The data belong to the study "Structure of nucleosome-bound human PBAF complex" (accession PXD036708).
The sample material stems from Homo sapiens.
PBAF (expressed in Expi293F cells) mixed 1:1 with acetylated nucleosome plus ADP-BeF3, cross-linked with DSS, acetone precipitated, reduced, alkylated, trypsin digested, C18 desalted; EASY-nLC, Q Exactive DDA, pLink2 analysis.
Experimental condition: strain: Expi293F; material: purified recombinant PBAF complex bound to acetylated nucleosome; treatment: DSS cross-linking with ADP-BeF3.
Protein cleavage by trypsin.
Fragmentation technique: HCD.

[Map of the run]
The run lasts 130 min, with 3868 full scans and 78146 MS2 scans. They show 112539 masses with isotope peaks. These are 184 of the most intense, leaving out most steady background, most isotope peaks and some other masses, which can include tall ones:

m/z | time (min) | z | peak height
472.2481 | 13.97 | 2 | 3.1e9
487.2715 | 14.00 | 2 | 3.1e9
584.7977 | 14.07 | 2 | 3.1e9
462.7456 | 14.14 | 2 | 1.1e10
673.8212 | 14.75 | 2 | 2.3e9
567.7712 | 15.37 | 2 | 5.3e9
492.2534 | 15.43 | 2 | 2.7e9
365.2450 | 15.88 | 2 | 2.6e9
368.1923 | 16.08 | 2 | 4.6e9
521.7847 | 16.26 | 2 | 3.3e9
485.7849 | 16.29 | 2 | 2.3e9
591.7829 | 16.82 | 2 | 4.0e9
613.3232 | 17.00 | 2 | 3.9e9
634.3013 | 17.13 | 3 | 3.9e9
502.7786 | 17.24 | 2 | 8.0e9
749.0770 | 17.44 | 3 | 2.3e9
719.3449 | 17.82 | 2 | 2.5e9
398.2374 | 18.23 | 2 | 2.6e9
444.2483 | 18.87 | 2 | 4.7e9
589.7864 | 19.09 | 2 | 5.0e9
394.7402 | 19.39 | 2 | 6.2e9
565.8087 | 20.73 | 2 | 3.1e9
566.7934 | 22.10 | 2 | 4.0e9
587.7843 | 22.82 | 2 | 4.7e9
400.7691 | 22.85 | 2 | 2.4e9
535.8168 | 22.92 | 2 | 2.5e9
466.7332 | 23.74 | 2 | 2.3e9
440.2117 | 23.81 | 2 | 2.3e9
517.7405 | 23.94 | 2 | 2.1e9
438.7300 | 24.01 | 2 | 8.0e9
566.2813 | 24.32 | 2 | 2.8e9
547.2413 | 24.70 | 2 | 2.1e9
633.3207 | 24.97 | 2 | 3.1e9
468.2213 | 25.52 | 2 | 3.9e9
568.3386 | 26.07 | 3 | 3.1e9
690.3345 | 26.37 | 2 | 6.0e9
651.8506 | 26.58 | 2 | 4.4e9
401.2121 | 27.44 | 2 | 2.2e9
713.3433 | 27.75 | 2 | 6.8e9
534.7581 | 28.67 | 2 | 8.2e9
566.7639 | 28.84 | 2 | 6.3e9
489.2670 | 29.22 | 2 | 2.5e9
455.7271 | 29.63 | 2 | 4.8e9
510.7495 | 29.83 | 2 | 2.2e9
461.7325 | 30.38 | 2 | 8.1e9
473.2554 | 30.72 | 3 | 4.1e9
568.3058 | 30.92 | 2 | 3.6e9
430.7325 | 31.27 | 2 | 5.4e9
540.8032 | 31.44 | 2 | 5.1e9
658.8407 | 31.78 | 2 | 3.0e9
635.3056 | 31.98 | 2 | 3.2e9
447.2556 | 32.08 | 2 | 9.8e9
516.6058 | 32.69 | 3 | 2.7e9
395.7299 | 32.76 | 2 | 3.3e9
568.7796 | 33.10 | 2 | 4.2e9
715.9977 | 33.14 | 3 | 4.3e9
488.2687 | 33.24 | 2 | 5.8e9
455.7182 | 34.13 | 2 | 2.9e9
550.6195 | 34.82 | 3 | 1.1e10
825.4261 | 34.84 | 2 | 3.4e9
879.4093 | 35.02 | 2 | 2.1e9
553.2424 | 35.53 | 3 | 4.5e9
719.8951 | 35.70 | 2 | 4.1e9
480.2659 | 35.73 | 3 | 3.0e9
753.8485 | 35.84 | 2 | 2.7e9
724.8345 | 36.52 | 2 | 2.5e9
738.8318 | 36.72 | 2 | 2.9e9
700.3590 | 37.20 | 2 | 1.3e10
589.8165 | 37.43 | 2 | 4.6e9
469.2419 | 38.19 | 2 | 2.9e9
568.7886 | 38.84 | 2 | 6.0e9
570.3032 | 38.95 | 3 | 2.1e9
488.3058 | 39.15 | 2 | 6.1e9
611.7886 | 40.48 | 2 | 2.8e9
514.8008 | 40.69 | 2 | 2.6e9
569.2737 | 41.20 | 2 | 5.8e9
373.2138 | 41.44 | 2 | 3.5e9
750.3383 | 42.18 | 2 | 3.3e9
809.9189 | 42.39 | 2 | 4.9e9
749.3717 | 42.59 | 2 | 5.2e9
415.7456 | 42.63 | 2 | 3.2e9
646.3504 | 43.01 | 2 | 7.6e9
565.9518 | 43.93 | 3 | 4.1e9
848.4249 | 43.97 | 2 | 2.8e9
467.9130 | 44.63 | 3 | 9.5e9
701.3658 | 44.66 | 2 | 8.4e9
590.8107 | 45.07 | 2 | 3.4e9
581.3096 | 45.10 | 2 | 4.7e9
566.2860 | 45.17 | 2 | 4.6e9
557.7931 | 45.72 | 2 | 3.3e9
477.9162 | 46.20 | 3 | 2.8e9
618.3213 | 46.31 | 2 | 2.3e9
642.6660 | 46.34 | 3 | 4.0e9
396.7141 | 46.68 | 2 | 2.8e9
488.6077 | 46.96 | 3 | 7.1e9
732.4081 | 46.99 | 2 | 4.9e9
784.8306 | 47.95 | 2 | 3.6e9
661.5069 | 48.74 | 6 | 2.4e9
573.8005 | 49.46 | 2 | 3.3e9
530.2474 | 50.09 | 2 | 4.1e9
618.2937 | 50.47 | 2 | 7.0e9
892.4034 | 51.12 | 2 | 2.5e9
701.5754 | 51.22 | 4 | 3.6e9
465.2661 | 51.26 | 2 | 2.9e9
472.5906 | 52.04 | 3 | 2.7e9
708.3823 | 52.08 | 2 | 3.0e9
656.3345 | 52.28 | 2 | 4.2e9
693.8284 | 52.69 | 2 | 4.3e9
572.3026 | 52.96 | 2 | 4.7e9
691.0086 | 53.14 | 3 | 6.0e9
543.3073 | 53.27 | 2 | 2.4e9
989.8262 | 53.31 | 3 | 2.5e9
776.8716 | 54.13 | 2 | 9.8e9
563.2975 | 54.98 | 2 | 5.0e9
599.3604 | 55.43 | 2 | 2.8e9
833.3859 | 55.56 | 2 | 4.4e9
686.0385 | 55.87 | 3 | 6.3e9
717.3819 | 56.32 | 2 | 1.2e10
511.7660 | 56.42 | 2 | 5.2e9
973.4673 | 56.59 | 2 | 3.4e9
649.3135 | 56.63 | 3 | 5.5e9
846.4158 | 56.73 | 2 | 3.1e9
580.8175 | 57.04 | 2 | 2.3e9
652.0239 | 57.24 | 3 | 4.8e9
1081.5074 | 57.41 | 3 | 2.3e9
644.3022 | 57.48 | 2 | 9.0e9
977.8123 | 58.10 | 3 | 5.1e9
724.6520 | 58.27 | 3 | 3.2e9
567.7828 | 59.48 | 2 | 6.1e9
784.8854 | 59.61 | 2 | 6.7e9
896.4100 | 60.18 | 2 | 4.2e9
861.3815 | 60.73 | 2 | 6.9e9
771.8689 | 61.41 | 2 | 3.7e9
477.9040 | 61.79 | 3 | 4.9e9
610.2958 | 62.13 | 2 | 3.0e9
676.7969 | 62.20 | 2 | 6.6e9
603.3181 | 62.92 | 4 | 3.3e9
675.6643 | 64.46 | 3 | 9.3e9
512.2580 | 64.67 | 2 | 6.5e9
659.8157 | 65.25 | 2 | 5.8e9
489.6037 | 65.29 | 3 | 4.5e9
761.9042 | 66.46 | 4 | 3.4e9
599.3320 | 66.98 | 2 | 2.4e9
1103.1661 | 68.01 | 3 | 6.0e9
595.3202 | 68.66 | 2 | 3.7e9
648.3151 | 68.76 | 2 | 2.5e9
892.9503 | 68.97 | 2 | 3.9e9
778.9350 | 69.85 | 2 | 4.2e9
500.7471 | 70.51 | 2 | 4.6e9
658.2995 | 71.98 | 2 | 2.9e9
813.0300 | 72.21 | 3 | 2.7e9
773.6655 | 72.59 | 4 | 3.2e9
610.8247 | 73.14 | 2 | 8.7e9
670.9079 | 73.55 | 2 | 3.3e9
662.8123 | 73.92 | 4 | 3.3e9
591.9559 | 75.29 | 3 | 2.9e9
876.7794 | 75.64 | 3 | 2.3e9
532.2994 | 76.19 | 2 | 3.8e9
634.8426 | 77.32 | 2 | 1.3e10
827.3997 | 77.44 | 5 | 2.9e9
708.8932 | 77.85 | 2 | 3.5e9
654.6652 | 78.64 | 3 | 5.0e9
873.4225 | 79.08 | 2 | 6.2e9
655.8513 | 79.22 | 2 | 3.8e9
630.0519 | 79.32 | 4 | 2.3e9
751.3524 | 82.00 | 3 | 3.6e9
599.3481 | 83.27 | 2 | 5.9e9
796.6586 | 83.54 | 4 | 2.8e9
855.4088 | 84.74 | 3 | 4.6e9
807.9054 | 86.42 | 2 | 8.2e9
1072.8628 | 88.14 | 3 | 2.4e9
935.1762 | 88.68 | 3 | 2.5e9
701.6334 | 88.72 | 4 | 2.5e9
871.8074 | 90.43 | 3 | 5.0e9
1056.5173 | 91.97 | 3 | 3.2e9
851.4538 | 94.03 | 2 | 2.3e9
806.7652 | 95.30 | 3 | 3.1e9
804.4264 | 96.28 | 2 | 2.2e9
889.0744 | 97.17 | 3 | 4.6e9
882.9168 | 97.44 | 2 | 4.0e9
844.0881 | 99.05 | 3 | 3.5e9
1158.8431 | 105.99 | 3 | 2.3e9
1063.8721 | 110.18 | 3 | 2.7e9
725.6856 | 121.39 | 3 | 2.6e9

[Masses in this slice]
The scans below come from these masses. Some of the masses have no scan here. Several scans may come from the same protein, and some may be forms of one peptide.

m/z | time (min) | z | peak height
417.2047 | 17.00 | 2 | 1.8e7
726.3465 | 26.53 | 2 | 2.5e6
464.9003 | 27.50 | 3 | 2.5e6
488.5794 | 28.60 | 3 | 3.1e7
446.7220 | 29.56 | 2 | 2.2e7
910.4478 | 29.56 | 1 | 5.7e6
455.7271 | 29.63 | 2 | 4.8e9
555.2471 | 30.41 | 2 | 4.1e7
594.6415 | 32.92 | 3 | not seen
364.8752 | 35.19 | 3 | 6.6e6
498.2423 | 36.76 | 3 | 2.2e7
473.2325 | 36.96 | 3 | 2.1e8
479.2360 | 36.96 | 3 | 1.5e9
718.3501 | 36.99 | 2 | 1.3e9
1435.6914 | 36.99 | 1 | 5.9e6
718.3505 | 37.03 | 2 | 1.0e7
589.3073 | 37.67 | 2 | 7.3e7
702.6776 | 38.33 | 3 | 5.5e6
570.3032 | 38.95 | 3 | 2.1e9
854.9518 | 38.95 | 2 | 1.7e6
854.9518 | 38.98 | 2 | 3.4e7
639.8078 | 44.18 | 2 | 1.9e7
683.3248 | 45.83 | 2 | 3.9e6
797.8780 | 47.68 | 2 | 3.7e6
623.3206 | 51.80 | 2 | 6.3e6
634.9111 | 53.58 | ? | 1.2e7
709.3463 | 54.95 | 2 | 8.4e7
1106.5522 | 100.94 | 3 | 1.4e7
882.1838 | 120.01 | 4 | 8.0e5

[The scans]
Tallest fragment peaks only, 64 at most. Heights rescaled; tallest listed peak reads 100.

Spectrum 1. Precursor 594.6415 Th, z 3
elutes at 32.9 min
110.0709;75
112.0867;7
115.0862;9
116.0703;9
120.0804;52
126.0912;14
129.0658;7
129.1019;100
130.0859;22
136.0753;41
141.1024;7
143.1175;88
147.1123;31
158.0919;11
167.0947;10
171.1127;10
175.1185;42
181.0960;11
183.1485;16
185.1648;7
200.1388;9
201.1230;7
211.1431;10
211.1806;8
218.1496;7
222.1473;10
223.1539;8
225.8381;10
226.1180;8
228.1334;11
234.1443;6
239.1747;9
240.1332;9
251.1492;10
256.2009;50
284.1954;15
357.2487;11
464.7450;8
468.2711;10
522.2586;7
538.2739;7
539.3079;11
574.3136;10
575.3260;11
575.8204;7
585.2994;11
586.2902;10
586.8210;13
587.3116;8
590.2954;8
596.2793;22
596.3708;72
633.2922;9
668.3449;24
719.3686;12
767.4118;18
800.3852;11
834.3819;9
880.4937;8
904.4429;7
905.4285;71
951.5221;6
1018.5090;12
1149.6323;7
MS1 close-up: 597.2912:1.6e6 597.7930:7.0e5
Proposed sequence: M[Oxidation]KEEVPTALVEAH[Carbamidomethyl]VR
How sure: leaning, 75%
Protein: SWI/SNF complex subunit SMARCC2 (SMARCC2, Q8TAQ2), if the peptide is right
Fragment matches:
175.1185  y1
468.2711  y3
539.3079  y4
668.3449  y5
767.4118  y6
880.4937  y7
951.5221  y8
1149.6323  y10
575.3260  y10++
633.2922  b5
158.0919  y1-NH3
110.0709  imm. H
112.0867  imm. R-NH3

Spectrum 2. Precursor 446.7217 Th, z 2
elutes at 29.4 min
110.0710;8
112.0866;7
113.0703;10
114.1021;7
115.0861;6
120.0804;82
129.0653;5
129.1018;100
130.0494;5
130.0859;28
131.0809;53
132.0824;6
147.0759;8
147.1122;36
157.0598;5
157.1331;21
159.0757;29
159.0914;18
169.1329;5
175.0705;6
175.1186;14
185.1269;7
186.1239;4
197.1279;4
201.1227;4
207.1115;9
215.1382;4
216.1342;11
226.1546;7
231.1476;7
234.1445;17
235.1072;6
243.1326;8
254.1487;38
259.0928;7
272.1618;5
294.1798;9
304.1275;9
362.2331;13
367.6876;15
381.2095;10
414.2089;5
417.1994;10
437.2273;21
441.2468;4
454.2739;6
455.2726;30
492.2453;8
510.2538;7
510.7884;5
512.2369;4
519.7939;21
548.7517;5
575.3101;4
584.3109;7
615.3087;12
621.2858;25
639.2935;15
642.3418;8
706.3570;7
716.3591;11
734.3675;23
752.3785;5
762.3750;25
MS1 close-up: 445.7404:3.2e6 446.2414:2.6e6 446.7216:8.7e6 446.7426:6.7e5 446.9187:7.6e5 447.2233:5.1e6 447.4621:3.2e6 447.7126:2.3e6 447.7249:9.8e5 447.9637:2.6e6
Proposed sequence: SALE[Dehydrated]EFSK
How sure: leaning, 65%
Alternative assignments: SALEE[Dehydrated]FSK (doubtful, 10%)
Too few site-determining ions to place the modification firmly.
Protein: SWI/SNF complex subunit SMARCC2 (SMARCC2, Q8TAQ2), if the peptide is right
Fragment matches, assuming the first:
147.1122  y1
234.1445  y2
381.2095  y3
510.2538  y4
621.2858  y5
734.3675  y6
367.6876  y6++
159.0757  b2
272.1618  b3
512.2369  b5
129.1018  y1-H2O
130.0859  y1-NH3
216.1342  y2-H2O
492.2453  y4-H2O
716.3591  y6-H2O
254.1487  b3-H2O
131.0809  a2
157.1331  int AL-CO
185.1269  int AL
207.1115  int FS-CO
235.1072  int FS
120.0804  imm. F
132.0824  a2 isotope

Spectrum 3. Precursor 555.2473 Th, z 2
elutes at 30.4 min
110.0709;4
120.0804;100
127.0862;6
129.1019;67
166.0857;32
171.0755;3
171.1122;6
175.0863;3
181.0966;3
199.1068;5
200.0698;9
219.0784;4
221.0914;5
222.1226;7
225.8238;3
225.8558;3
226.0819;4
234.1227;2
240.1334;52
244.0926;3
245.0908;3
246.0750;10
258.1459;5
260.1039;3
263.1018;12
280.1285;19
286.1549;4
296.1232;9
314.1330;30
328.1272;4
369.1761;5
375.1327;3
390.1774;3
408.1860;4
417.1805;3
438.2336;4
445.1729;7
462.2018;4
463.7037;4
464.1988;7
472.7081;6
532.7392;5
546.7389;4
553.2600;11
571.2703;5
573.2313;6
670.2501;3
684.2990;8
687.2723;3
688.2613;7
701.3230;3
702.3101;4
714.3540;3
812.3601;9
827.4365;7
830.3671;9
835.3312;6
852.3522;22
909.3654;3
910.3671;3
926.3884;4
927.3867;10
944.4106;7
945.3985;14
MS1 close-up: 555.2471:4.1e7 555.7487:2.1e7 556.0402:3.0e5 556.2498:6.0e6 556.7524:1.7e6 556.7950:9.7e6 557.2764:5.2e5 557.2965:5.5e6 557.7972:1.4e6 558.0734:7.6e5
Proposed sequence: EKPTDMQNF
How sure: confident, 99%
Protein: SWI/SNF complex subunit SMARCC2 (SMARCC2, Q8TAQ2)
Fragment matches:
166.0857  y1
280.1285  y2
408.1860  y3
852.3522  y7
258.1459  b2
571.2703  b5
702.3101  b6
830.3671  b7
944.4106  b8
472.7081  b8++
263.1018  y2-NH3
390.1774  y3-H2O
835.3312  y7-NH3
240.1334  b2-H2O
438.2336  b4-H2O
553.2600  b5-H2O
684.2990  b6-H2O
812.3601  b7-H2O
927.3867  b8-NH3
463.7037  b8-H2O++
464.1988  b8-NH3++
546.7389  precursor-NH3++
171.1122  int PT-CO
181.0966  int PT-H2O
199.1068  int PT
260.1039  int MQ
296.1232  int PTD-H2O
314.1330  int PTD
375.1327  int DMQ
445.1729  int PTDM
573.2313  int PTDMQ
687.2723  int PTDMQN
120.0804  imm. F

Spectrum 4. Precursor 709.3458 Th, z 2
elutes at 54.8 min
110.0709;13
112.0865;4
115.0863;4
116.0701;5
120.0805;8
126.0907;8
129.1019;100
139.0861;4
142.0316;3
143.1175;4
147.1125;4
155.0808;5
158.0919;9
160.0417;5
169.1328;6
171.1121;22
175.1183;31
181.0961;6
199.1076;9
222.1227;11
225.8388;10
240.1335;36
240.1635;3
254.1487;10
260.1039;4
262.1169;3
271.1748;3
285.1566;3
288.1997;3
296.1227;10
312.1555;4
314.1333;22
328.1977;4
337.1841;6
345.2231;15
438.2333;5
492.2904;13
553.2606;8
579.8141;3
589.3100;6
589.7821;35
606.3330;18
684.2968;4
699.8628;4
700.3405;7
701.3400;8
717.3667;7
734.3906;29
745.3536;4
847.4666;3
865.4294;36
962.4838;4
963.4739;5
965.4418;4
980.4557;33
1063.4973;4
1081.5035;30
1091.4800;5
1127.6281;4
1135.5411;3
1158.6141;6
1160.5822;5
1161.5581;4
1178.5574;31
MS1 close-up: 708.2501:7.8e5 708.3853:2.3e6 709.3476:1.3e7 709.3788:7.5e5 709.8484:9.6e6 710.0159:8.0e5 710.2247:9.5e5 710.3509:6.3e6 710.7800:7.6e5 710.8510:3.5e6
Proposed sequence: [Glu->pyro-Glu]-EKPTDMQNFGLR
How sure: leaning, 70%
Protein: SWI/SNF complex subunit SMARCC2 (SMARCC2, Q8TAQ2), if the peptide is right
Fragment matches:
175.1183  y1
288.1997  y2
345.2231  y3
492.2904  y4
606.3330  y5
734.3906  y6
865.4294  y7
980.4557  y8
1081.5035  y9
1178.5574  y10
589.7821  y10++
240.1335  b2
337.1841  b3
438.2333  b4
553.2606  b5
684.2968  b6
158.0919  y1-NH3
271.1748  y2-NH3
328.1977  y3-NH3
589.3100  y5-NH3
717.3667  y6-NH3
1063.4973  y9-H2O
222.1227  b2-H2O
700.3405  precursor-H2O++
143.1175  int GL-CO
171.1121  int GL
181.0961  int PT-H2O
199.1076  int PT
260.1039  int MQ
262.1169  int NF
296.1227  int PTD-H2O
314.1333  int PTD
112.0865  imm. R-NH3
120.0805  imm. F

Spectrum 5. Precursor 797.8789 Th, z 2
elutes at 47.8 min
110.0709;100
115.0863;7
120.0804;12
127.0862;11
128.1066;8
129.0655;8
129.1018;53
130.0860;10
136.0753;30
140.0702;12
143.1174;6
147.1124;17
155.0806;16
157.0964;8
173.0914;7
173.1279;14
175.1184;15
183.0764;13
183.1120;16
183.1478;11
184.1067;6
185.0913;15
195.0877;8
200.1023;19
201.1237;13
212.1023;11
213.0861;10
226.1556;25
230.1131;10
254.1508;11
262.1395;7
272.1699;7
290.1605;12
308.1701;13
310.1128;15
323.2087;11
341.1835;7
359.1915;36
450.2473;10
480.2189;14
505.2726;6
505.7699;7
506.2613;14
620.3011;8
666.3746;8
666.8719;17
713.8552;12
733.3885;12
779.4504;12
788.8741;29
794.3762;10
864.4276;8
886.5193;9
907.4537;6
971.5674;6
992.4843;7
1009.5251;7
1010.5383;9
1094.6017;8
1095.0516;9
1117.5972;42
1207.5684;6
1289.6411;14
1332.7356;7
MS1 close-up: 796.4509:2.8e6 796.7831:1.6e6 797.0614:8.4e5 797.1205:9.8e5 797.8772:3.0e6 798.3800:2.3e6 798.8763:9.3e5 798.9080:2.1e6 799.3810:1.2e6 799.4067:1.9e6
Proposed sequence: QTSASQQMLNFPDK
How sure: confident, 99%
Protein: SWI/SNF complex subunit SMARCC2 (SMARCC2, Q8TAQ2)
Fragment matches:
147.1124  y1
262.1395  y2
359.1915  y3
506.2613  y4
620.3011  y5
733.3885  y6
864.4276  y7
992.4843  y8
1207.5684  y10
230.1131  b2
129.1018  y1-H2O
130.0860  y1-NH3
341.1835  y3-H2O
212.1023  b2-H2O
213.0861  b2-NH3
788.8741  precursor-H2O++
120.0804  imm. F

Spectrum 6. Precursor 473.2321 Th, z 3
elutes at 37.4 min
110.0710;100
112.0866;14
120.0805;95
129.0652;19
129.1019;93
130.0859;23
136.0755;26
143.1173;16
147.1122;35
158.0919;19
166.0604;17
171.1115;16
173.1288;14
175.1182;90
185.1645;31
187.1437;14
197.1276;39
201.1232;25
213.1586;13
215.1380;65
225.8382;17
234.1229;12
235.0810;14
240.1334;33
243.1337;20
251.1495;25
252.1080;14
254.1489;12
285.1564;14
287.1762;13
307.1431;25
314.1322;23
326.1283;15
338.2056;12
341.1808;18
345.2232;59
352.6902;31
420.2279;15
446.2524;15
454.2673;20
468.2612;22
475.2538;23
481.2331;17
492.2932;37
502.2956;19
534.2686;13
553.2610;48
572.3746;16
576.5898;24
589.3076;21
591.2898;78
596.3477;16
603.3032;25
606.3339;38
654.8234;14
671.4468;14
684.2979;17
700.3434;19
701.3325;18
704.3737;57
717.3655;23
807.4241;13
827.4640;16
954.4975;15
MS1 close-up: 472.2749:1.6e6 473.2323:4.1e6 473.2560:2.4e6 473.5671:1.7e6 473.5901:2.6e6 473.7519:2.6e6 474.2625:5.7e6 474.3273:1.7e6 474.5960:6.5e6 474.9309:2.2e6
Proposed sequence: [Glu->pyro-Glu]-EKPTDMQNFGLR
How sure: leaning, 65%
Protein: SWI/SNF complex subunit SMARCC2 (SMARCC2, Q8TAQ2), if the peptide is right
Fragment matches:
175.1182  y1
345.2232  y3
492.2932  y4
606.3339  y5
240.1334  b2
553.2610  b5
684.2979  b6
158.0919  y1-NH3
589.3076  y5-NH3
717.3655  y6-NH3
314.1322  int PTD
112.0866  imm. R-NH3
120.0805  imm. F

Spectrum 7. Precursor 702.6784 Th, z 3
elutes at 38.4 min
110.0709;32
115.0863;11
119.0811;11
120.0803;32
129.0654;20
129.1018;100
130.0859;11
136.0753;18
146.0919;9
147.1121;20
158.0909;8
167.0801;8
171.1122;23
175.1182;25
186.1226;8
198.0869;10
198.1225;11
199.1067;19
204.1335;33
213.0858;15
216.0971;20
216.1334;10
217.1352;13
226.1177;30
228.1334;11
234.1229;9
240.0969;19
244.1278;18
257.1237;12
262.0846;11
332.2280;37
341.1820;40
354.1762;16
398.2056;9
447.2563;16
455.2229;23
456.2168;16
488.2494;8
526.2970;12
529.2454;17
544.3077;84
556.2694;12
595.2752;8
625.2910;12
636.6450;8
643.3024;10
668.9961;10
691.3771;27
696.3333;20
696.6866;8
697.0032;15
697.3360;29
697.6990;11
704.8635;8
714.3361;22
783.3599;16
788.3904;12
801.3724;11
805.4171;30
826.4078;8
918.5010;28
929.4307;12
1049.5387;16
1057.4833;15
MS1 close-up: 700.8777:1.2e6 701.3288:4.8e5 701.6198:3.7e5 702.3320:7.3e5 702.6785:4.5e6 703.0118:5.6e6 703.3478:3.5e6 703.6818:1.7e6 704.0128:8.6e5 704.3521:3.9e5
Proposed sequence: TPQQTSASQQMLNFPDKGK
How sure: fairly confident, 90%
Alternative assignments: PTQQTSASQQMLNFPDKGK (doubtful, 10%)
The peaks leave doubt about the order of one residue pair.
Protein: SWI/SNF complex subunit SMARCC2 (SMARCC2, Q8TAQ2)
Fragment matches, assuming the first:
147.1121  y1
204.1335  y2
332.2280  y3
447.2563  y4
544.3077  y5
691.3771  y6
805.4171  y7
918.5010  y8
1049.5387  y9
826.4078  y15++
636.6450  y17+++
668.9961  y18+++
199.1067  b2
455.2229  b4
556.2694  b5
643.3024  b6
714.3361  b7
801.3724  b8
929.4307  b9
1057.4833  b10
129.1018  y1-H2O
130.0859  y1-NH3
186.1226  y2-H2O
526.2970  y5-H2O
788.3904  y7-NH3
625.2910  b6-H2O
696.3333  b7-H2O
783.3599  b8-H2O
171.1122  a2
697.0032  precursor-NH3+++
198.0869  int SQ-H2O
198.1225  int PQ-CO
213.0858  int PD
216.0971  int SQ
216.1334  int DK-CO
226.1177  int PQ
228.1334  int LN
244.1278  int DK
257.1237  int QQ
341.1820  int PDK
354.1762  int PQQ
488.2494  int FPDK
120.0803  imm. F
697.3360  precursor-NH3+++ isotope

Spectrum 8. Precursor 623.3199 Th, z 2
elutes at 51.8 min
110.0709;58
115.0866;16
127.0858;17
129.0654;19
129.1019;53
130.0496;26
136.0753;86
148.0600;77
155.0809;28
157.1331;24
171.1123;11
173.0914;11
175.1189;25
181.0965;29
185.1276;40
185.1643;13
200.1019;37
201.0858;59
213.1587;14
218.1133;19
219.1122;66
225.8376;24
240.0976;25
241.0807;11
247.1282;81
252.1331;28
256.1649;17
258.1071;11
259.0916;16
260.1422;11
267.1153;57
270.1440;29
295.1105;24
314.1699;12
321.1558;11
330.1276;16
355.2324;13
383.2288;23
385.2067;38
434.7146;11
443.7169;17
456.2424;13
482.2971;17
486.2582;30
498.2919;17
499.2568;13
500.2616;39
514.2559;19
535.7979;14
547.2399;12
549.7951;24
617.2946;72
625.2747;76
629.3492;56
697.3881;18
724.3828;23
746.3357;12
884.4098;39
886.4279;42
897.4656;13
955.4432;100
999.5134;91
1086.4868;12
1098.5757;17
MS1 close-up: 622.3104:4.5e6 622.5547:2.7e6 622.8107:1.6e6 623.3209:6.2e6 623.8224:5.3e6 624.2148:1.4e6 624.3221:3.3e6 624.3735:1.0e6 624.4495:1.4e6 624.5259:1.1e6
Proposed sequence: MKEEVPTALVE
How sure: confident, 98%
Protein: SWI/SNF complex subunit SMARCC2 (SMARCC2, Q8TAQ2)
Fragment matches:
148.0600  y1
247.1282  y2
629.3492  y6
260.1422  b2
617.2946  b5
886.4279  b8
443.7169  b8++
999.5134  b9
500.2616  b9++
1098.5757  b10
549.7951  b10++
130.0496  y1-H2O
434.7146  b8-H2O++
252.1331  int PTA-H2O
270.1440  int PTA
383.2288  int PTAL
482.2971  int PTALV
486.2582  int KEEV

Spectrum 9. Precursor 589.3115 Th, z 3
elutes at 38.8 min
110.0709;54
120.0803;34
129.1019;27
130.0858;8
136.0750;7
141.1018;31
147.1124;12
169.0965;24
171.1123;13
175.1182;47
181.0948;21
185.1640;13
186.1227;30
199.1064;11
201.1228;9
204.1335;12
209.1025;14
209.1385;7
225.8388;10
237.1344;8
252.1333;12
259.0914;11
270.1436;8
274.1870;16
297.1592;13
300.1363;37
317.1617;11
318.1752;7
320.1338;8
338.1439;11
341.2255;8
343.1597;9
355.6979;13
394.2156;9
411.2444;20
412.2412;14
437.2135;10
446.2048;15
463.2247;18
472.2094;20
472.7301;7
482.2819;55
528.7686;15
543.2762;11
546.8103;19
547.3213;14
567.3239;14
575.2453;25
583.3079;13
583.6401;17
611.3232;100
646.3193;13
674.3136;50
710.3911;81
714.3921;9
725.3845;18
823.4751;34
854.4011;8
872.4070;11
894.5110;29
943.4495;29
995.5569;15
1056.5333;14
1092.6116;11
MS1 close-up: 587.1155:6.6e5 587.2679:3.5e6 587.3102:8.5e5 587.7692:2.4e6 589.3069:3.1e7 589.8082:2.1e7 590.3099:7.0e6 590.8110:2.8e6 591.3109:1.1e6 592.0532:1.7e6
Proposed sequence: [Carbamidomethyl]-MKEEVPTALVEAHVR
How sure: doubtful, 35%
Alternative assignments: MK[Carbamidomethyl]EEVPTALVEAHVR (doubtful, 30%); M[Carbamidomethyl]KEEVPTALVEAHVR (doubtful, 10%)
Too few site-determining ions to place the modification firmly.
Protein: SWI/SNF complex subunit SMARCC2 (SMARCC2, Q8TAQ2), if the peptide is right
Fragment matches, assuming the first:
175.1182  y1
274.1870  y2
411.2444  y3
482.2819  y4
611.3232  y5
710.3911  y6
355.6979  y6++
823.4751  y7
412.2412  y7++
894.5110  y8
995.5569  y9
1092.6116  y10
546.8103  y10++
725.3845  y13++
317.1617  b2
446.2048  b3
575.2453  b4
674.3136  b5
872.4070  b7
943.4495  b8
1056.5333  b9
528.7686  b9++
394.2156  y3-NH3
297.1592  y5-H2O++
300.1363  b2-NH3
854.4011  b7-H2O
463.2247  b8-H2O++
646.3193  a5
583.3079  precursor-H2O+++
583.6401  precursor-NH3+++
171.1123  int PT-CO
181.0948  int PT-H2O
199.1064  int PT
209.1025  int AH
209.1385  int HV-CO
237.1344  int HV
252.1333  int PTA-H2O
259.0914  int EE
270.1436  int PTA
320.1338  int EAH-H2O
338.1439  int EAH
437.2135  int VEAH
110.0709  imm. H

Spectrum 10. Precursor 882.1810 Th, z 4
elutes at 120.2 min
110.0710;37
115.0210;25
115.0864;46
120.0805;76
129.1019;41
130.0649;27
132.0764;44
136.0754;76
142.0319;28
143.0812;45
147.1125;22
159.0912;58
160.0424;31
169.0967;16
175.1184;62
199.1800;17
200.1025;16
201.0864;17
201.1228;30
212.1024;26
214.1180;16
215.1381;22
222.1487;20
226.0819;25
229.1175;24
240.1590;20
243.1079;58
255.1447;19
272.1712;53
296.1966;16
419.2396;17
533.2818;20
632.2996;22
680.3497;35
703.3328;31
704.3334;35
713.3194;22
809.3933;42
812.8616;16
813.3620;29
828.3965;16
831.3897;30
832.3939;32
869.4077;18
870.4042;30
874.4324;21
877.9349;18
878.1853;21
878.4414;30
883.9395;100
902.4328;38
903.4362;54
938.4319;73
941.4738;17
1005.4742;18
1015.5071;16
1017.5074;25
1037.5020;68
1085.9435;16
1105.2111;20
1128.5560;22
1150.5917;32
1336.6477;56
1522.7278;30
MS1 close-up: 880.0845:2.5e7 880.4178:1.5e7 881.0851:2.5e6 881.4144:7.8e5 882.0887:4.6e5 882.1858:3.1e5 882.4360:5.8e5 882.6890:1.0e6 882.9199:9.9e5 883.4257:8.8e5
Proposed sequence: AAASATREWTEQETLLLLEALEMYKDDWNK
How sure: tentative, 60%
Protein: SWI/SNF complex subunit SMARCC2 (SMARCC2, Q8TAQ2), if the peptide is right
Fragment matches:
147.1125  y1
1128.5560  y28+++
143.0812  b2
214.1180  b3
129.1019  y1-H2O
115.0864  a2
877.9349  precursor-NH3++++
136.0754  imm. Y
159.0912  imm. W
878.1853  precursor-NH3++++ isotope
878.4414  precursor-NH3++++ 2nd isotope
Probable co-eluting peptide: NQWGEIVEEFNFPR [z=2] - y1 175.1184, b2 243.1079, y2 272.1712, y3 419.2396, y4 533.2818, y5 680.3497, y6 809.3933, y7 938.4319, y8 1037.5020, y9 1150.5917, y11 1336.6477, y12 1522.7278

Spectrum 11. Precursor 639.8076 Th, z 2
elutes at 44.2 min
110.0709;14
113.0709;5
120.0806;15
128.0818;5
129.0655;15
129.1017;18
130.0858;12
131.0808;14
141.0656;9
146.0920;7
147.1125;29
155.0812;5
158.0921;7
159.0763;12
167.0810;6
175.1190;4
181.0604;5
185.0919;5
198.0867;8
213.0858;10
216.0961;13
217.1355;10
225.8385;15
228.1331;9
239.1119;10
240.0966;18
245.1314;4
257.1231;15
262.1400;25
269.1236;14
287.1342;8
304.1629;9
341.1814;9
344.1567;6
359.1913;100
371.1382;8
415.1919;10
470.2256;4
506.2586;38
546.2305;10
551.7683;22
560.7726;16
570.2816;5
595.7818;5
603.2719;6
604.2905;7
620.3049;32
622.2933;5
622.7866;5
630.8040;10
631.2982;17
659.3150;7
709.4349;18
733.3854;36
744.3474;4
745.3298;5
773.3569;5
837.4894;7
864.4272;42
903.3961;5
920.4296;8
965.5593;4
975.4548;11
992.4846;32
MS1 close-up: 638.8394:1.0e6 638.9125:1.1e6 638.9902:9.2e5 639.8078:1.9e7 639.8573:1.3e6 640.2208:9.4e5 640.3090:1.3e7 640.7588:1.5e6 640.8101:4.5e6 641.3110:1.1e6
Compared with scan 5, this peptide measures about 316.14 Da lighter. Shared peaks include that scan's y1, y2, y3, y4, y5, y6, y7 and y8.
Proposed sequence: ASQQMLNFPDK
How sure: confident, 99%
Protein: SWI/SNF complex subunit SMARCC2 (SMARCC2, Q8TAQ2)
Fragment matches:
147.1125  y1
262.1400  y2
359.1913  y3
506.2586  y4
620.3049  y5
733.3854  y6
864.4272  y7
992.4846  y8
560.7726  y9++
604.2905  y10++
159.0763  b2
287.1342  b3
415.1919  b4
546.2305  b5
659.3150  b6
773.3569  b7
920.4296  b8
129.1017  y1-H2O
130.0858  y1-NH3
341.1814  y3-H2O
603.2719  y5-NH3
975.4548  y8-NH3
551.7683  y9-H2O++
595.7818  y10-NH3++
141.0656  b2-H2O
269.1236  b3-H2O
903.3961  b8-NH3
131.0808  a2
630.8040  precursor-H2O++
631.2982  precursor-NH3++
185.0919  int PD-CO
198.0867  int SQ-H2O
213.0858  int PD
216.0961  int SQ
217.1355  int ML-CO
228.1331  int LN
245.1314  int ML
257.1231  int QQ
344.1567  int SQQ
120.0806  imm. F

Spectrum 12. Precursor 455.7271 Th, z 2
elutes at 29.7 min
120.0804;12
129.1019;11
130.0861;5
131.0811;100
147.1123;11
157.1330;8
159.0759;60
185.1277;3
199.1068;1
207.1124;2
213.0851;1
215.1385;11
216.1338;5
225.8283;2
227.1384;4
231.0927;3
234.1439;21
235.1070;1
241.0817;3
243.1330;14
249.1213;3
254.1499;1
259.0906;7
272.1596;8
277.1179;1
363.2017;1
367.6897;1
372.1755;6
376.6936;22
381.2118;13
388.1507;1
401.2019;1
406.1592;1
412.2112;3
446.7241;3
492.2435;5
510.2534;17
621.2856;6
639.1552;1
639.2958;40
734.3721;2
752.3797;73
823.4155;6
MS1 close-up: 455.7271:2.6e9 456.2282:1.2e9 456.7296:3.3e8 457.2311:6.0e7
Proposed sequence: SALEEFSK
How sure: confident, 99%
Protein: SWI/SNF complex subunit SMARCC2 (SMARCC2, Q8TAQ2)
Fragment matches:
147.1123  y1
234.1439  y2
381.2118  y3
510.2534  y4
639.2958  y5
752.3797  y6
376.6936  y6++
823.4155  y7
412.2112  y7++
159.0759  b2
272.1596  b3
401.2019  b4
129.1019  y1-H2O
130.0861  y1-NH3
216.1338  y2-H2O
363.2017  y3-H2O
492.2435  y4-H2O
621.2856  y5-H2O
734.3721  y6-H2O
367.6897  y6-H2O++
254.1499  b3-H2O
131.0811  a2
446.7241  precursor-H2O++
157.1330  int AL-CO
185.1277  int AL
207.1124  int FS-CO
215.1385  int LE-CO
235.1070  int FS
241.0817  int EE-H2O
243.1330  int LE
249.1213  int EF-CO
259.0906  int EE
277.1179  int EF
372.1755  int LEE
388.1507  int EEF-H2O
406.1592  int EEF
120.0804  imm. F

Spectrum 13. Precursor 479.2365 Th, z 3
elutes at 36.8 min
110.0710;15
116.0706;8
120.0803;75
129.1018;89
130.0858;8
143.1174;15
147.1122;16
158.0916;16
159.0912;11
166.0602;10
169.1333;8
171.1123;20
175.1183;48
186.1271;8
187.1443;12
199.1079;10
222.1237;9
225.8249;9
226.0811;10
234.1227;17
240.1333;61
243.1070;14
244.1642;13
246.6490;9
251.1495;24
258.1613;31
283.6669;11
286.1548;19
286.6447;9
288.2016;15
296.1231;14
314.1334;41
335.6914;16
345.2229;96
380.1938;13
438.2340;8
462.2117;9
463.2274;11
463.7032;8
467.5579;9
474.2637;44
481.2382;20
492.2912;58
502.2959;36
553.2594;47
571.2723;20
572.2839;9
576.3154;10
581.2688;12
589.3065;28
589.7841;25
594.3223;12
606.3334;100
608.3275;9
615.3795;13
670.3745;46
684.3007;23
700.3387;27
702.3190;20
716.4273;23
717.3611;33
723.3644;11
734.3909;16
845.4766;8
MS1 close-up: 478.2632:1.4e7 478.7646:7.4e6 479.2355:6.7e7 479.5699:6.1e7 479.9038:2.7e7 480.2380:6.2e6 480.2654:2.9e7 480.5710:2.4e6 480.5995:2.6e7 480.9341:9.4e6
Against scan 3, this peptide measures about 326.21 Da heavier. The peaks in common include that scan's b5. Shifted by that mass: scan 3's y1 to 492.2912 (y4 here), y2 to 606.3334 (y5 here), y3 to 734.3909 (y6 here).
Proposed sequence: EKPTDMQNFGLR
How sure: confident, 99%
Protein: SWI/SNF complex subunit SMARCC2 (SMARCC2, Q8TAQ2)
Fragment matches:
175.1183  y1
288.2016  y2
345.2229  y3
492.2912  y4
246.6490  y4++
606.3334  y5
734.3909  y6
589.7841  y10++
571.2723  b5
158.0916  y1-NH3
589.3065  y5-NH3
717.3611  y6-NH3
581.2688  y10-NH3++
240.1333  b2-H2O
438.2340  b4-H2O
553.2594  b5-H2O
684.3007  b6-H2O
463.7032  b8-H2O++
143.1174  int GL-CO
171.1123  int GL
199.1079  int PT
243.1070  int QN
296.1231  int PTD-H2O
314.1334  int PTD
120.0803  imm. F

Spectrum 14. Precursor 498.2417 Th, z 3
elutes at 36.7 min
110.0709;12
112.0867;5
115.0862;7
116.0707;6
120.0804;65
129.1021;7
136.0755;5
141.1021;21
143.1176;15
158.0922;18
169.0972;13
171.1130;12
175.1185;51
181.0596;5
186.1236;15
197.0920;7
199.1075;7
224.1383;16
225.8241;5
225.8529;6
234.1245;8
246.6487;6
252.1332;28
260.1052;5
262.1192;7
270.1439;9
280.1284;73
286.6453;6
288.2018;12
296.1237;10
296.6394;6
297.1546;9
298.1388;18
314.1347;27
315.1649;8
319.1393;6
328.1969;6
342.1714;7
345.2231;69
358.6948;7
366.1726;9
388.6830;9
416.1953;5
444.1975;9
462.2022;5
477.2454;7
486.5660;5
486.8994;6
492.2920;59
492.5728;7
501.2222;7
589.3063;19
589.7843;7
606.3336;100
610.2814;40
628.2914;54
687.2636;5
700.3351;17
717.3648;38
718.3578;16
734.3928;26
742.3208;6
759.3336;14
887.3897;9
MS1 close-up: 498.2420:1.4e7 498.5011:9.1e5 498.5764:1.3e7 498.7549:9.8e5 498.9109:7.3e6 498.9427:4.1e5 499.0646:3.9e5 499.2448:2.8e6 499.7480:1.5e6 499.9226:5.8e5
Relative to scan 13, this peptide measures about 57.02 Da heavier. Recurring here: scan 13's y1, y2, y3, y4, y4++, y5, y6 and y10++. Moved by the same mass: that scan's b5 to 628.2914.
Proposed sequence: [Carbamidomethyl]-EKPTDMQNFGLR
How sure: tentative, 55%
Alternative assignments: EK[Carbamidomethyl]PTDMQNFGLR (doubtful, 15%)
Too few site-determining ions to place the modification firmly.
Protein: SWI/SNF complex subunit SMARCC2 (SMARCC2, Q8TAQ2), if the peptide is right
Fragment matches, assuming the first:
175.1185  y1
288.2018  y2
345.2231  y3
492.2920  y4
246.6487  y4++
606.3336  y5
734.3928  y6
589.7843  y10++
315.1649  b2
628.2914  b5
759.3336  b6
887.3897  b7
444.1975  b7++
501.2222  b8++
158.0922  y1-NH3
328.1969  y3-NH3
589.3063  y5-NH3
717.3648  y6-NH3
297.1546  b2-H2O
298.1388  b2-NH3
610.2814  b5-H2O
492.5728  precursor-NH3+++
143.1176  int GL-CO
171.1130  int GL
199.1075  int PT
234.1245  int NF-CO
260.1052  int MQ
262.1192  int NF
296.1237  int PTD-H2O
314.1347  int PTD
319.1393  int NFG
112.0867  imm. R-NH3
120.0804  imm. F

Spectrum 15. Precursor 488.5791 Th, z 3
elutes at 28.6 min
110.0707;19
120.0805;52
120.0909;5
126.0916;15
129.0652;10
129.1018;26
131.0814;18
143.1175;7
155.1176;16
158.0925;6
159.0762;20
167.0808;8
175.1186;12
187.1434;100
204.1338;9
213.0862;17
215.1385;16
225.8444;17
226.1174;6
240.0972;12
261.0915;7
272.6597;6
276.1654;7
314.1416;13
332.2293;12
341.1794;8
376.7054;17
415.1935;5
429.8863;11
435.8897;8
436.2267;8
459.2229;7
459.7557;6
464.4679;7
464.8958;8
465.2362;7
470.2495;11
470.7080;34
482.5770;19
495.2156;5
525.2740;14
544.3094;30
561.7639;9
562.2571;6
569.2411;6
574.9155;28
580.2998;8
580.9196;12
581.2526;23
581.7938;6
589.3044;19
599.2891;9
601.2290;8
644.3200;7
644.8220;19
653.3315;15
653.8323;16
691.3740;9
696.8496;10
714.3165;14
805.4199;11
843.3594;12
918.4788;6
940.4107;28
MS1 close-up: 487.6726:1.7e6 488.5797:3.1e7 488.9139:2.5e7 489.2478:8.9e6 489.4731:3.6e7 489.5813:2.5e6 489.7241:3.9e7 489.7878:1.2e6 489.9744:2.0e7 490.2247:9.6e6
Relative to scan 11, the neutral mass is about 185.11 Da heavier. Recurring here: that scan's b2 and b4. Shifted by that mass, divided by the ion's charge: scan 11's y1 to 332.2293 (y3 here), y3 to 544.3094 (y5 here), y4 to 691.3740 (y6 here), y5 to 805.4199 (y7 here), y9++ to 653.3315 (y11++ here).
Proposed sequence: ASQQMLNFPDKGK
How sure: confident, 99%
Protein: SWI/SNF complex subunit SMARCC2 (SMARCC2, Q8TAQ2)
Fragment matches:
204.1338  y2
332.2293  y3
544.3094  y5
272.6597  y5++
691.3740  y6
805.4199  y7
459.7557  y8++
525.2740  y9++
589.3044  y10++
653.3315  y11++
435.8897  y11+++
696.8496  y12++
159.0762  b2
415.1935  b4
129.1018  y1-H2O
580.2998  y10-H2O++
644.8220  y11-NH3++
131.0814  a2
482.5770  precursor-H2O+++
341.1794  int PDK
120.0805  imm. F
436.2267  y11+++ isotope
653.8323  y11++ isotope

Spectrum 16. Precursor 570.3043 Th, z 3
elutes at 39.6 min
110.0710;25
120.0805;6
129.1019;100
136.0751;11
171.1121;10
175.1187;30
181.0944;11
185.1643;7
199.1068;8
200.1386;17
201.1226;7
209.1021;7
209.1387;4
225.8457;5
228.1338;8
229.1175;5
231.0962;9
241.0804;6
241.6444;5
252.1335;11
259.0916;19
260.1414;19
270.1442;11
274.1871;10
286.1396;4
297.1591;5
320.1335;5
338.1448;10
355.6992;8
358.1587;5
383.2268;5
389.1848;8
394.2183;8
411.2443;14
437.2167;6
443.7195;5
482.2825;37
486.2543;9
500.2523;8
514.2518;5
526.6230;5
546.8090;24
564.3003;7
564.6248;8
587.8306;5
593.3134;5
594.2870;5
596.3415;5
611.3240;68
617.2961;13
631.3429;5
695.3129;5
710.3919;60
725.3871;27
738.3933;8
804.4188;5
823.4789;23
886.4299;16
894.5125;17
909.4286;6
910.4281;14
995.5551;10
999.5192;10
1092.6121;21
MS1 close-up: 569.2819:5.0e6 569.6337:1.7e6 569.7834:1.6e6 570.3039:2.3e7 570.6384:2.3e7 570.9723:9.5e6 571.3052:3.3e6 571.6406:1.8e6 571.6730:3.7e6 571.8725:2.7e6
Compared with scan 8, this peptide measures about 463.27 Da heavier. The peaks in common include scan 8's b2, b5, b8, b8++ and b9. Moved by the same mass: that scan's y1 to 611.3240 (y5 here), y2 to 710.3919 (y6 here), y6 to 1092.6121 (y10 here).
Proposed sequence: MKEEVPTALVEAHVR
How sure: confident, 99%
Protein: SWI/SNF complex subunit SMARCC2 (SMARCC2, Q8TAQ2)
Fragment matches:
175.1187  y1
274.1871  y2
411.2443  y3
482.2825  y4
241.6444  y4++
611.3240  y5
710.3919  y6
355.6992  y6++
823.4789  y7
894.5125  y8
995.5551  y9
1092.6121  y10
546.8090  y10++
596.3415  y11++
725.3871  y13++
526.6230  y14+++
260.1414  b2
389.1848  b3
617.2961  b5
886.4299  b8
443.7195  b8++
999.5192  b9
394.2183  y3-NH3
593.3134  y5-H2O
297.1591  y5-H2O++
587.8306  y11-NH3++
564.3003  precursor-H2O+++
564.6248  precursor-NH3+++
171.1121  int PT-CO
199.1068  int PT
201.1226  int EV-CO
209.1021  int AH
229.1175  int EV
231.0962  int EE-CO
241.0804  int EE-H2O
252.1335  int PTA-H2O
259.0916  int EE
270.1442  int PTA
320.1335  int EAH-H2O
338.1448  int EAH
358.1587  int EEV
383.2268  int PTAL
486.2543  int KEEV
110.0710  imm. H

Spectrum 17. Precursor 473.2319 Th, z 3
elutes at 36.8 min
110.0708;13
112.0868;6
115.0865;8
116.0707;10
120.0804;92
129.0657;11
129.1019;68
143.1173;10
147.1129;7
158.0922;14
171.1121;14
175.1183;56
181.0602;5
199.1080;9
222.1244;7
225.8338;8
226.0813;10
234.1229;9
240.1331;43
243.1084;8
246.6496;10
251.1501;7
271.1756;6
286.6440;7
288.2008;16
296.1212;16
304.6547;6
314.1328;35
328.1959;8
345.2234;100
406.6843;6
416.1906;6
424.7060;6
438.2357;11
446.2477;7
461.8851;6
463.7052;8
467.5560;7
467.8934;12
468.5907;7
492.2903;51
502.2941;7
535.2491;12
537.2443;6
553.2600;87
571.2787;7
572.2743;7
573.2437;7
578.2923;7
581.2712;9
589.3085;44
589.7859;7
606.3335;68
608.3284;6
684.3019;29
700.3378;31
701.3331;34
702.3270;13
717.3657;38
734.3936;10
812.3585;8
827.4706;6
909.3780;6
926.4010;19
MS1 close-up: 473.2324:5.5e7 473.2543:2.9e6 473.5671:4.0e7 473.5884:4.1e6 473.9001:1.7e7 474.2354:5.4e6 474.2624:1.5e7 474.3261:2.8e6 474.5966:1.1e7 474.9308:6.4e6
Compared with scan 13, this peptide measures about 18.01 Da lighter. Shared peaks include scan 13's y1, y2, y3, y4, y4++, y5, y6 and y10++. Shifted by that mass: that scan's b5 to 553.2600.
Proposed sequence: [Glu->pyro-Glu]-EKPTDMQNFGLR
How sure: leaning, 70%
Protein: SWI/SNF complex subunit SMARCC2 (SMARCC2, Q8TAQ2), if the peptide is right
Fragment matches:
175.1183  y1
288.2008  y2
345.2234  y3
492.2903  y4
246.6496  y4++
606.3335  y5
734.3936  y6
589.7859  y10++
240.1331  b2
438.2357  b4
553.2600  b5
684.3019  b6
812.3585  b7
406.6843  b7++
926.4010  b8
463.7052  b8++
537.2443  b9++
158.0922  y1-NH3
271.1756  y2-NH3
328.1959  y3-NH3
589.3085  y5-NH3
717.3657  y6-NH3
424.7060  y7-NH3++
581.2712  y10-NH3++
222.1244  b2-H2O
535.2491  b5-H2O
909.3780  b8-NH3
467.5560  precursor-NH3+++
143.1173  int GL-CO
171.1121  int GL
199.1080  int PT
243.1084  int QN
296.1212  int PTD-H2O
314.1328  int PTD
112.0868  imm. R-NH3
120.0804  imm. F
467.8934  precursor-NH3+++ isotope

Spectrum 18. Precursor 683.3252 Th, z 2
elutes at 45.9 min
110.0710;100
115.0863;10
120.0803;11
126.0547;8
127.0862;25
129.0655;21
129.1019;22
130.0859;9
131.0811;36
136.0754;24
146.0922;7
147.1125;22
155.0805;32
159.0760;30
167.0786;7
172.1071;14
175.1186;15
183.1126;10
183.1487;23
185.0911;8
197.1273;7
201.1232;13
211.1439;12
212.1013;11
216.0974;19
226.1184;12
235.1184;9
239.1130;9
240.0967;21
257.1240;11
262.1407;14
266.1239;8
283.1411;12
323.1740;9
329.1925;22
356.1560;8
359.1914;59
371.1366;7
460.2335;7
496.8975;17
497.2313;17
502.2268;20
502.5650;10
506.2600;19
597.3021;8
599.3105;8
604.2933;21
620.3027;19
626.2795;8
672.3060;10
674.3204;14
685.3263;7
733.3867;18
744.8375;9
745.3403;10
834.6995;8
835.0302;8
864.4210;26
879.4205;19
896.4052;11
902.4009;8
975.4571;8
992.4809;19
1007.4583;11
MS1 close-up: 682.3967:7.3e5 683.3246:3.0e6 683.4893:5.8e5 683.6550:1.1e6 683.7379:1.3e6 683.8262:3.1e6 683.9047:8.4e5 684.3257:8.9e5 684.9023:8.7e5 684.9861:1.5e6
Compared with scan 11, the neutral mass is about 87.04 Da heavier. Shared peaks include scan 11's y2, y3, y4, y5, y6, y7, y8 and y10++. Shifted by that mass: scan 11's b4 to 502.2268 (b5 here), b8 to 1007.4583 (b9 here).
Proposed sequence: SASQQMLNFPDK
How sure: confident, 99%
Protein: SWI/SNF complex subunit SMARCC2 (SMARCC2, Q8TAQ2)
Fragment matches:
147.1125  y1
262.1407  y2
359.1914  y3
506.2600  y4
620.3027  y5
733.3867  y6
864.4210  y7
992.4809  y8
604.2933  y10++
159.0760  b2
502.2268  b5
1007.4583  b9
129.1019  y1-H2O
130.0859  y1-NH3
975.4571  y8-NH3
356.1560  b4-H2O
131.0811  a2
674.3204  precursor-H2O++
120.0803  imm. F

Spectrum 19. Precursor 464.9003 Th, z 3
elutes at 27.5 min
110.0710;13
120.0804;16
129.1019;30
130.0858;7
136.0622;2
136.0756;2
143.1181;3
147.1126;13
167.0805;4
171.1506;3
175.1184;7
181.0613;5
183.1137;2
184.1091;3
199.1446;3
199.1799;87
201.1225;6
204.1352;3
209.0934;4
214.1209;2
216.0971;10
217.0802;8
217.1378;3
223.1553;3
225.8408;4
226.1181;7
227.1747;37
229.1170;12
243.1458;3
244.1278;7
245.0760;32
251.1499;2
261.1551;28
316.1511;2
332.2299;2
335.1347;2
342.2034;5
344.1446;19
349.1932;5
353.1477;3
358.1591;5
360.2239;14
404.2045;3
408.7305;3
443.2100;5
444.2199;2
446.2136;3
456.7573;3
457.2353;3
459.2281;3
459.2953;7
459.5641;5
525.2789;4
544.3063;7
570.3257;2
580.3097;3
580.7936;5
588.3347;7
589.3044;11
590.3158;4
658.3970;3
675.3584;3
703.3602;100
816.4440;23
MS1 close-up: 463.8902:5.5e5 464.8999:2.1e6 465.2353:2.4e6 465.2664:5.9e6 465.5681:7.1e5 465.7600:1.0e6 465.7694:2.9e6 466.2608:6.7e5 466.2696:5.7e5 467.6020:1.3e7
Against scan 15, the neutral mass is about 71.04 Da lighter. Recurring here: scan 15's y2, y3, y5, y9++ and y10++.
Proposed sequence: SQQMLNFPDKGK
How sure: leaning, 75%
Protein: SWI/SNF complex subunit SMARCC2 (SMARCC2, Q8TAQ2), if the peptide is right
Fragment matches:
147.1126  y1
204.1352  y2
332.2299  y3
544.3063  y5
525.2789  y9++
589.3044  y10++
216.0971  b2
129.1019  y1-H2O
130.0858  y1-NH3
580.3097  y10-H2O++
580.7936  y10-NH3++
459.2281  precursor-NH3+++
120.0804  imm. F

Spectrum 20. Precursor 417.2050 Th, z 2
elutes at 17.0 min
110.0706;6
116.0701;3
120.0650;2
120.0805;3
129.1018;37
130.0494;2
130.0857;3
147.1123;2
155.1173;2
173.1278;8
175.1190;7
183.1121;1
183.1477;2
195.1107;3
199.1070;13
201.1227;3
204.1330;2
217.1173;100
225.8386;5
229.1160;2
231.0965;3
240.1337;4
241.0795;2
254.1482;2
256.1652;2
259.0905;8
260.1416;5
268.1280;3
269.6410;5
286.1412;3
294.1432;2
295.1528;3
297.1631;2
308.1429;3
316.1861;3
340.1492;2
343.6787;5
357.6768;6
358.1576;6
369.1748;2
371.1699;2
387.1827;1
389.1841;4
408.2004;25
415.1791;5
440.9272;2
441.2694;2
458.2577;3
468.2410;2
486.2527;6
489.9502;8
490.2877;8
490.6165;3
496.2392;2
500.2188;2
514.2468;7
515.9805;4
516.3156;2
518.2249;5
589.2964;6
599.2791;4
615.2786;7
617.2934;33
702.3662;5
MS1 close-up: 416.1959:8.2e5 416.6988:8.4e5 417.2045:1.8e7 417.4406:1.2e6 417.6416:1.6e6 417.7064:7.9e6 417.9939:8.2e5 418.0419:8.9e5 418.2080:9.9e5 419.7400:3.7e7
Compared with scan 8, this peptide measures about 412.23 Da lighter. Recurring here: that scan's b2 and b5. Moved by the same mass: that scan's y6 to 217.1173 (y2 here).
Proposed sequence: MKEEVPT
How sure: confident, 99%
Protein: SWI/SNF complex subunit SMARCC2 (SMARCC2, Q8TAQ2)
Fragment matches:
120.0650  y1
217.1173  y2
316.1861  y3
702.3662  y6
260.1416  b2
389.1841  b3
518.2249  b4
617.2934  b5
357.6768  b6++
199.1070  y2-H2O
371.1699  b3-H2O
500.2188  b4-H2O
599.2791  b5-H2O
589.2964  a5
408.2004  precursor-H2O++
201.1227  int EV-CO
229.1160  int EV
231.0965  int EE-CO
241.0795  int EE-H2O
259.0905  int EE
340.1492  int EEV-H2O
358.1576  int EEV
369.1748  int KEE-H2O
387.1827  int KEE
486.2527  int KEEV

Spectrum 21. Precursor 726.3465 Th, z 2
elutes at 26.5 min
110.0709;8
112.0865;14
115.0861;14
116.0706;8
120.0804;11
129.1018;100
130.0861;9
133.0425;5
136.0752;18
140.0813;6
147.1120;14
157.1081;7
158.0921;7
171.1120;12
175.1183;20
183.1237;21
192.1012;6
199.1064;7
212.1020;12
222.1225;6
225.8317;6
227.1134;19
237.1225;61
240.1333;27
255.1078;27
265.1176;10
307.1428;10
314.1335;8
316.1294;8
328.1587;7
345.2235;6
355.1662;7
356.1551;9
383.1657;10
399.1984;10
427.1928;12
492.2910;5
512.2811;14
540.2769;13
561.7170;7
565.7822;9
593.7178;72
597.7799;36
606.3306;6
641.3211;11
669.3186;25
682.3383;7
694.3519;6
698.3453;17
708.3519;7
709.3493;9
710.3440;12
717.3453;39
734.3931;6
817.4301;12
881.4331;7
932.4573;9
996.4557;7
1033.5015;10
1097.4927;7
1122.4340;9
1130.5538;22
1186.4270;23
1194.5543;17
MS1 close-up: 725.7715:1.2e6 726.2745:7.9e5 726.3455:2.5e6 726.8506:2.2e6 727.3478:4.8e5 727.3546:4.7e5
Relative to scan 13, this peptide measures about 15.99 Da heavier. Recurring here: that scan's y1, y3, y4, y5 and y6. Shifted by that mass, divided by the ion's charge: that scan's y10++ to 597.7799.
Proposed sequence: EKPTDM[Oxidation]QNFGLR
How sure: confident, 99%
Protein: SWI/SNF complex subunit SMARCC2 (SMARCC2, Q8TAQ2)
Fragment matches:
175.1183  y1
345.2235  y3
492.2910  y4
606.3306  y5
734.3931  y6
881.4331  y7
996.4557  y8
1097.4927  y9
1194.5543  y10
597.7799  y10++
157.1081  y1-H2O
158.0921  y1-NH3
817.4301  y7-CH4SO
932.4573  y8-CH4SO
1033.5015  y9-CH4SO
1130.5538  y10-CH4SO
565.7822  y10-CH4SO++
240.1333  b2-H2O
694.3519  precursor-CH4SO++
717.3453  precursor-H2O++
314.1335  int PTD
112.0865  imm. R-NH3
120.0804  imm. F

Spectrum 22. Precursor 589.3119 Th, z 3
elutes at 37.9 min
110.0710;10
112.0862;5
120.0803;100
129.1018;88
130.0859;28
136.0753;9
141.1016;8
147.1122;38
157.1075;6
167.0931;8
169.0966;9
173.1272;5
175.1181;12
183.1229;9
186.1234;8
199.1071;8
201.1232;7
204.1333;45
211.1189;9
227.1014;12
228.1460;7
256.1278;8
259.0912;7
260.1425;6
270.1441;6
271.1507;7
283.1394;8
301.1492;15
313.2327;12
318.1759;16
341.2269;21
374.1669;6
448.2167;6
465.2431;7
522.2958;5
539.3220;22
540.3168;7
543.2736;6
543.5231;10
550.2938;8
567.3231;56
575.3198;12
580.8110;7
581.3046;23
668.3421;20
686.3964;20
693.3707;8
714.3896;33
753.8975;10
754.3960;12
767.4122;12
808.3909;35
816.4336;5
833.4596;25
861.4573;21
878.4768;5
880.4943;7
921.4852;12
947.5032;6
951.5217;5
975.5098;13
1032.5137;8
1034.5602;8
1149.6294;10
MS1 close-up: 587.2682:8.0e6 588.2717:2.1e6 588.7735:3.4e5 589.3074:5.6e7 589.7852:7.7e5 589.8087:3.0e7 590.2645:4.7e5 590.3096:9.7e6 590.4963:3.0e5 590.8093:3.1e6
Proposed sequence: MKEEVPTALVEAH[Carbamidomethyl]VR
How sure: doubtful, 30%
Alternative assignments: MKEEVPTALVE[Carbamidomethyl]AHVR (doubtful, 10%)
Too few site-determining ions to place the modification firmly.
Protein: SWI/SNF complex subunit SMARCC2 (SMARCC2, Q8TAQ2), if the peptide is right
Fragment matches, assuming the first:
175.1181  y1
668.3421  y5
767.4122  y6
880.4943  y7
951.5217  y8
1149.6294  y10
575.3198  y10++
753.8975  y13++
260.1425  b2
157.1075  y1-H2O
1034.5602  y9-H2O
110.0710  imm. H
112.0862  imm. R-NH3
754.3960  y13++ isotope

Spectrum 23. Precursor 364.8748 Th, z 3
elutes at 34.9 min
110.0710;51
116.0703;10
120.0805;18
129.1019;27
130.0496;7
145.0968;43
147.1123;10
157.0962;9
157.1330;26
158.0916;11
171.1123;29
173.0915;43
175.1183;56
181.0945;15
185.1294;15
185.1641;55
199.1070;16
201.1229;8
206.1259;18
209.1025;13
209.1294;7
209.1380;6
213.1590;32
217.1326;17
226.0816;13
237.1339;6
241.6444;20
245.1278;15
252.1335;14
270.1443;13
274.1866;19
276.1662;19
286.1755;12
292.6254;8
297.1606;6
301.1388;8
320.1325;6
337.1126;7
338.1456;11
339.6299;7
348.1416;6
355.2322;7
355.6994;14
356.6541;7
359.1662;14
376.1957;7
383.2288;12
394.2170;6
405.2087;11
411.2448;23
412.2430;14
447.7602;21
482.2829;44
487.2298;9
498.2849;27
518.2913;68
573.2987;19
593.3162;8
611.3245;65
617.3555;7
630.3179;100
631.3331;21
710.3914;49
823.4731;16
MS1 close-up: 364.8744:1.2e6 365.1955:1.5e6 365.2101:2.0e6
Against scan 16, this peptide measures about 616.29 Da lighter. Recurring here: that scan's y2, y3, y4, y4++, y5, y6, y6++ and y7. Shifted by that mass: that scan's b8 to 270.1443 (b3 here), b9 to 383.2288 (b4 here).
Proposed sequence: PTALVEAHVR
How sure: confident, 99%
Protein: SWI/SNF complex subunit SMARCC2 (SMARCC2, Q8TAQ2)
Fragment matches:
175.1183  y1
274.1866  y2
411.2448  y3
206.1259  y3++
482.2829  y4
241.6444  y4++
611.3245  y5
710.3914  y6
355.6994  y6++
823.4731  y7
412.2430  y7++
447.7602  y8++
498.2849  y9++
199.1070  b2
270.1443  b3
383.2288  b4
158.0916  y1-NH3
394.2170  y3-NH3
593.3162  y5-H2O
297.1606  y5-H2O++
181.0945  b2-H2O
252.1335  b3-H2O
171.1123  a2
355.2322  a4
145.0968  int TA-CO
157.1330  int AL-CO
173.0915  int TA
185.1294  int AL
185.1641  int LV-CO
209.1025  int AH
209.1380  int HV-CO
213.1590  int LV
237.1339  int HV
286.1755  int TAL
320.1325  int EAH-H2O
338.1456  int EAH
110.0710  imm. H

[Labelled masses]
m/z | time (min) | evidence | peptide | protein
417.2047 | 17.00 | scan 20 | MKEEVPT | SMARCC2
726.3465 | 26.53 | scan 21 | EKPTDM[Oxidation]QNFGLR | SMARCC2
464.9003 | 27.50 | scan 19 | SQQMLNFPDKGK (uncertain) | SMARCC2, if the peptide is right
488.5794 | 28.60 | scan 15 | ASQQMLNFPDKGK | SMARCC2
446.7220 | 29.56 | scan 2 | SALE[Dehydrated]EFSK (uncertain) | SMARCC2, if the peptide is right
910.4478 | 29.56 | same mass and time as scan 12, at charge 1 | SALEEFSK | SMARCC2
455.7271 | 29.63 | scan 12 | SALEEFSK | SMARCC2
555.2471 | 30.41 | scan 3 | EKPTDMQNF | SMARCC2
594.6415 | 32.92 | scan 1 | M[Oxidation]KEEVPTALVEAH[Carbamidomethyl]VR (uncertain) | SMARCC2, if the peptide is right
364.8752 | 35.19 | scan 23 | PTALVEAHVR | SMARCC2
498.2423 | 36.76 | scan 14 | [Carbamidomethyl]-EKPTDMQNFGLR (uncertain) | SMARCC2, if the peptide is right
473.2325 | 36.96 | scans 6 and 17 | [Glu->pyro-Glu]-EKPTDMQNFGLR (uncertain) | SMARCC2, if the peptide is right
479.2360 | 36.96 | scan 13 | EKPTDMQNFGLR | SMARCC2
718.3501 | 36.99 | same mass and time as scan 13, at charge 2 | EKPTDMQNFGLR | SMARCC2
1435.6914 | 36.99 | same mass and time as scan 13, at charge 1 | EKPTDMQNFGLR | SMARCC2
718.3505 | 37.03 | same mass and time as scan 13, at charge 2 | EKPTDMQNFGLR | SMARCC2
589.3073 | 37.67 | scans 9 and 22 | [Carbamidomethyl]-MKEEVPTALVEAHVR (only a guess) | SMARCC2, if the peptide is right
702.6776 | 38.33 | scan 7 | TPQQTSASQQMLNFPDKGK | SMARCC2
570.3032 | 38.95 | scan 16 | MKEEVPTALVEAHVR | SMARCC2
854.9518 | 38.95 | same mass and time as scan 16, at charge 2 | MKEEVPTALVEAHVR | SMARCC2
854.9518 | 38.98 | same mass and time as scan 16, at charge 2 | MKEEVPTALVEAHVR | SMARCC2
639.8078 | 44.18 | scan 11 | ASQQMLNFPDK | SMARCC2
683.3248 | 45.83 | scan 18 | SASQQMLNFPDK | SMARCC2
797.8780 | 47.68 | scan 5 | QTSASQQMLNFPDK | SMARCC2
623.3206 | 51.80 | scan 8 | MKEEVPTALVE | SMARCC2
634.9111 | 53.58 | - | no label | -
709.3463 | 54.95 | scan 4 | [Glu->pyro-Glu]-EKPTDMQNFGLR (uncertain) | SMARCC2, if the peptide is right
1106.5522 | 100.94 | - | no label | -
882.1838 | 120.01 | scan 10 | AAASATREWTEQETLLLLEALEMYKDDWNK (uncertain) | SMARCC2, if the peptide is right

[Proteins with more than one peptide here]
- Scans 3, 5, 7, 8, 11, 12, 13, 15, 16, 18, 20, 21 and 23: 12 peptides of SWI/SNF complex subunit SMARCC2 (SMARCC2, Q8TAQ2). These scans cover residues 548-578 and 695-717 of its 1214 residues. Scans 1, 2, 4, 6, 9, 10, 14, 17, 19 and 22 may belong here too.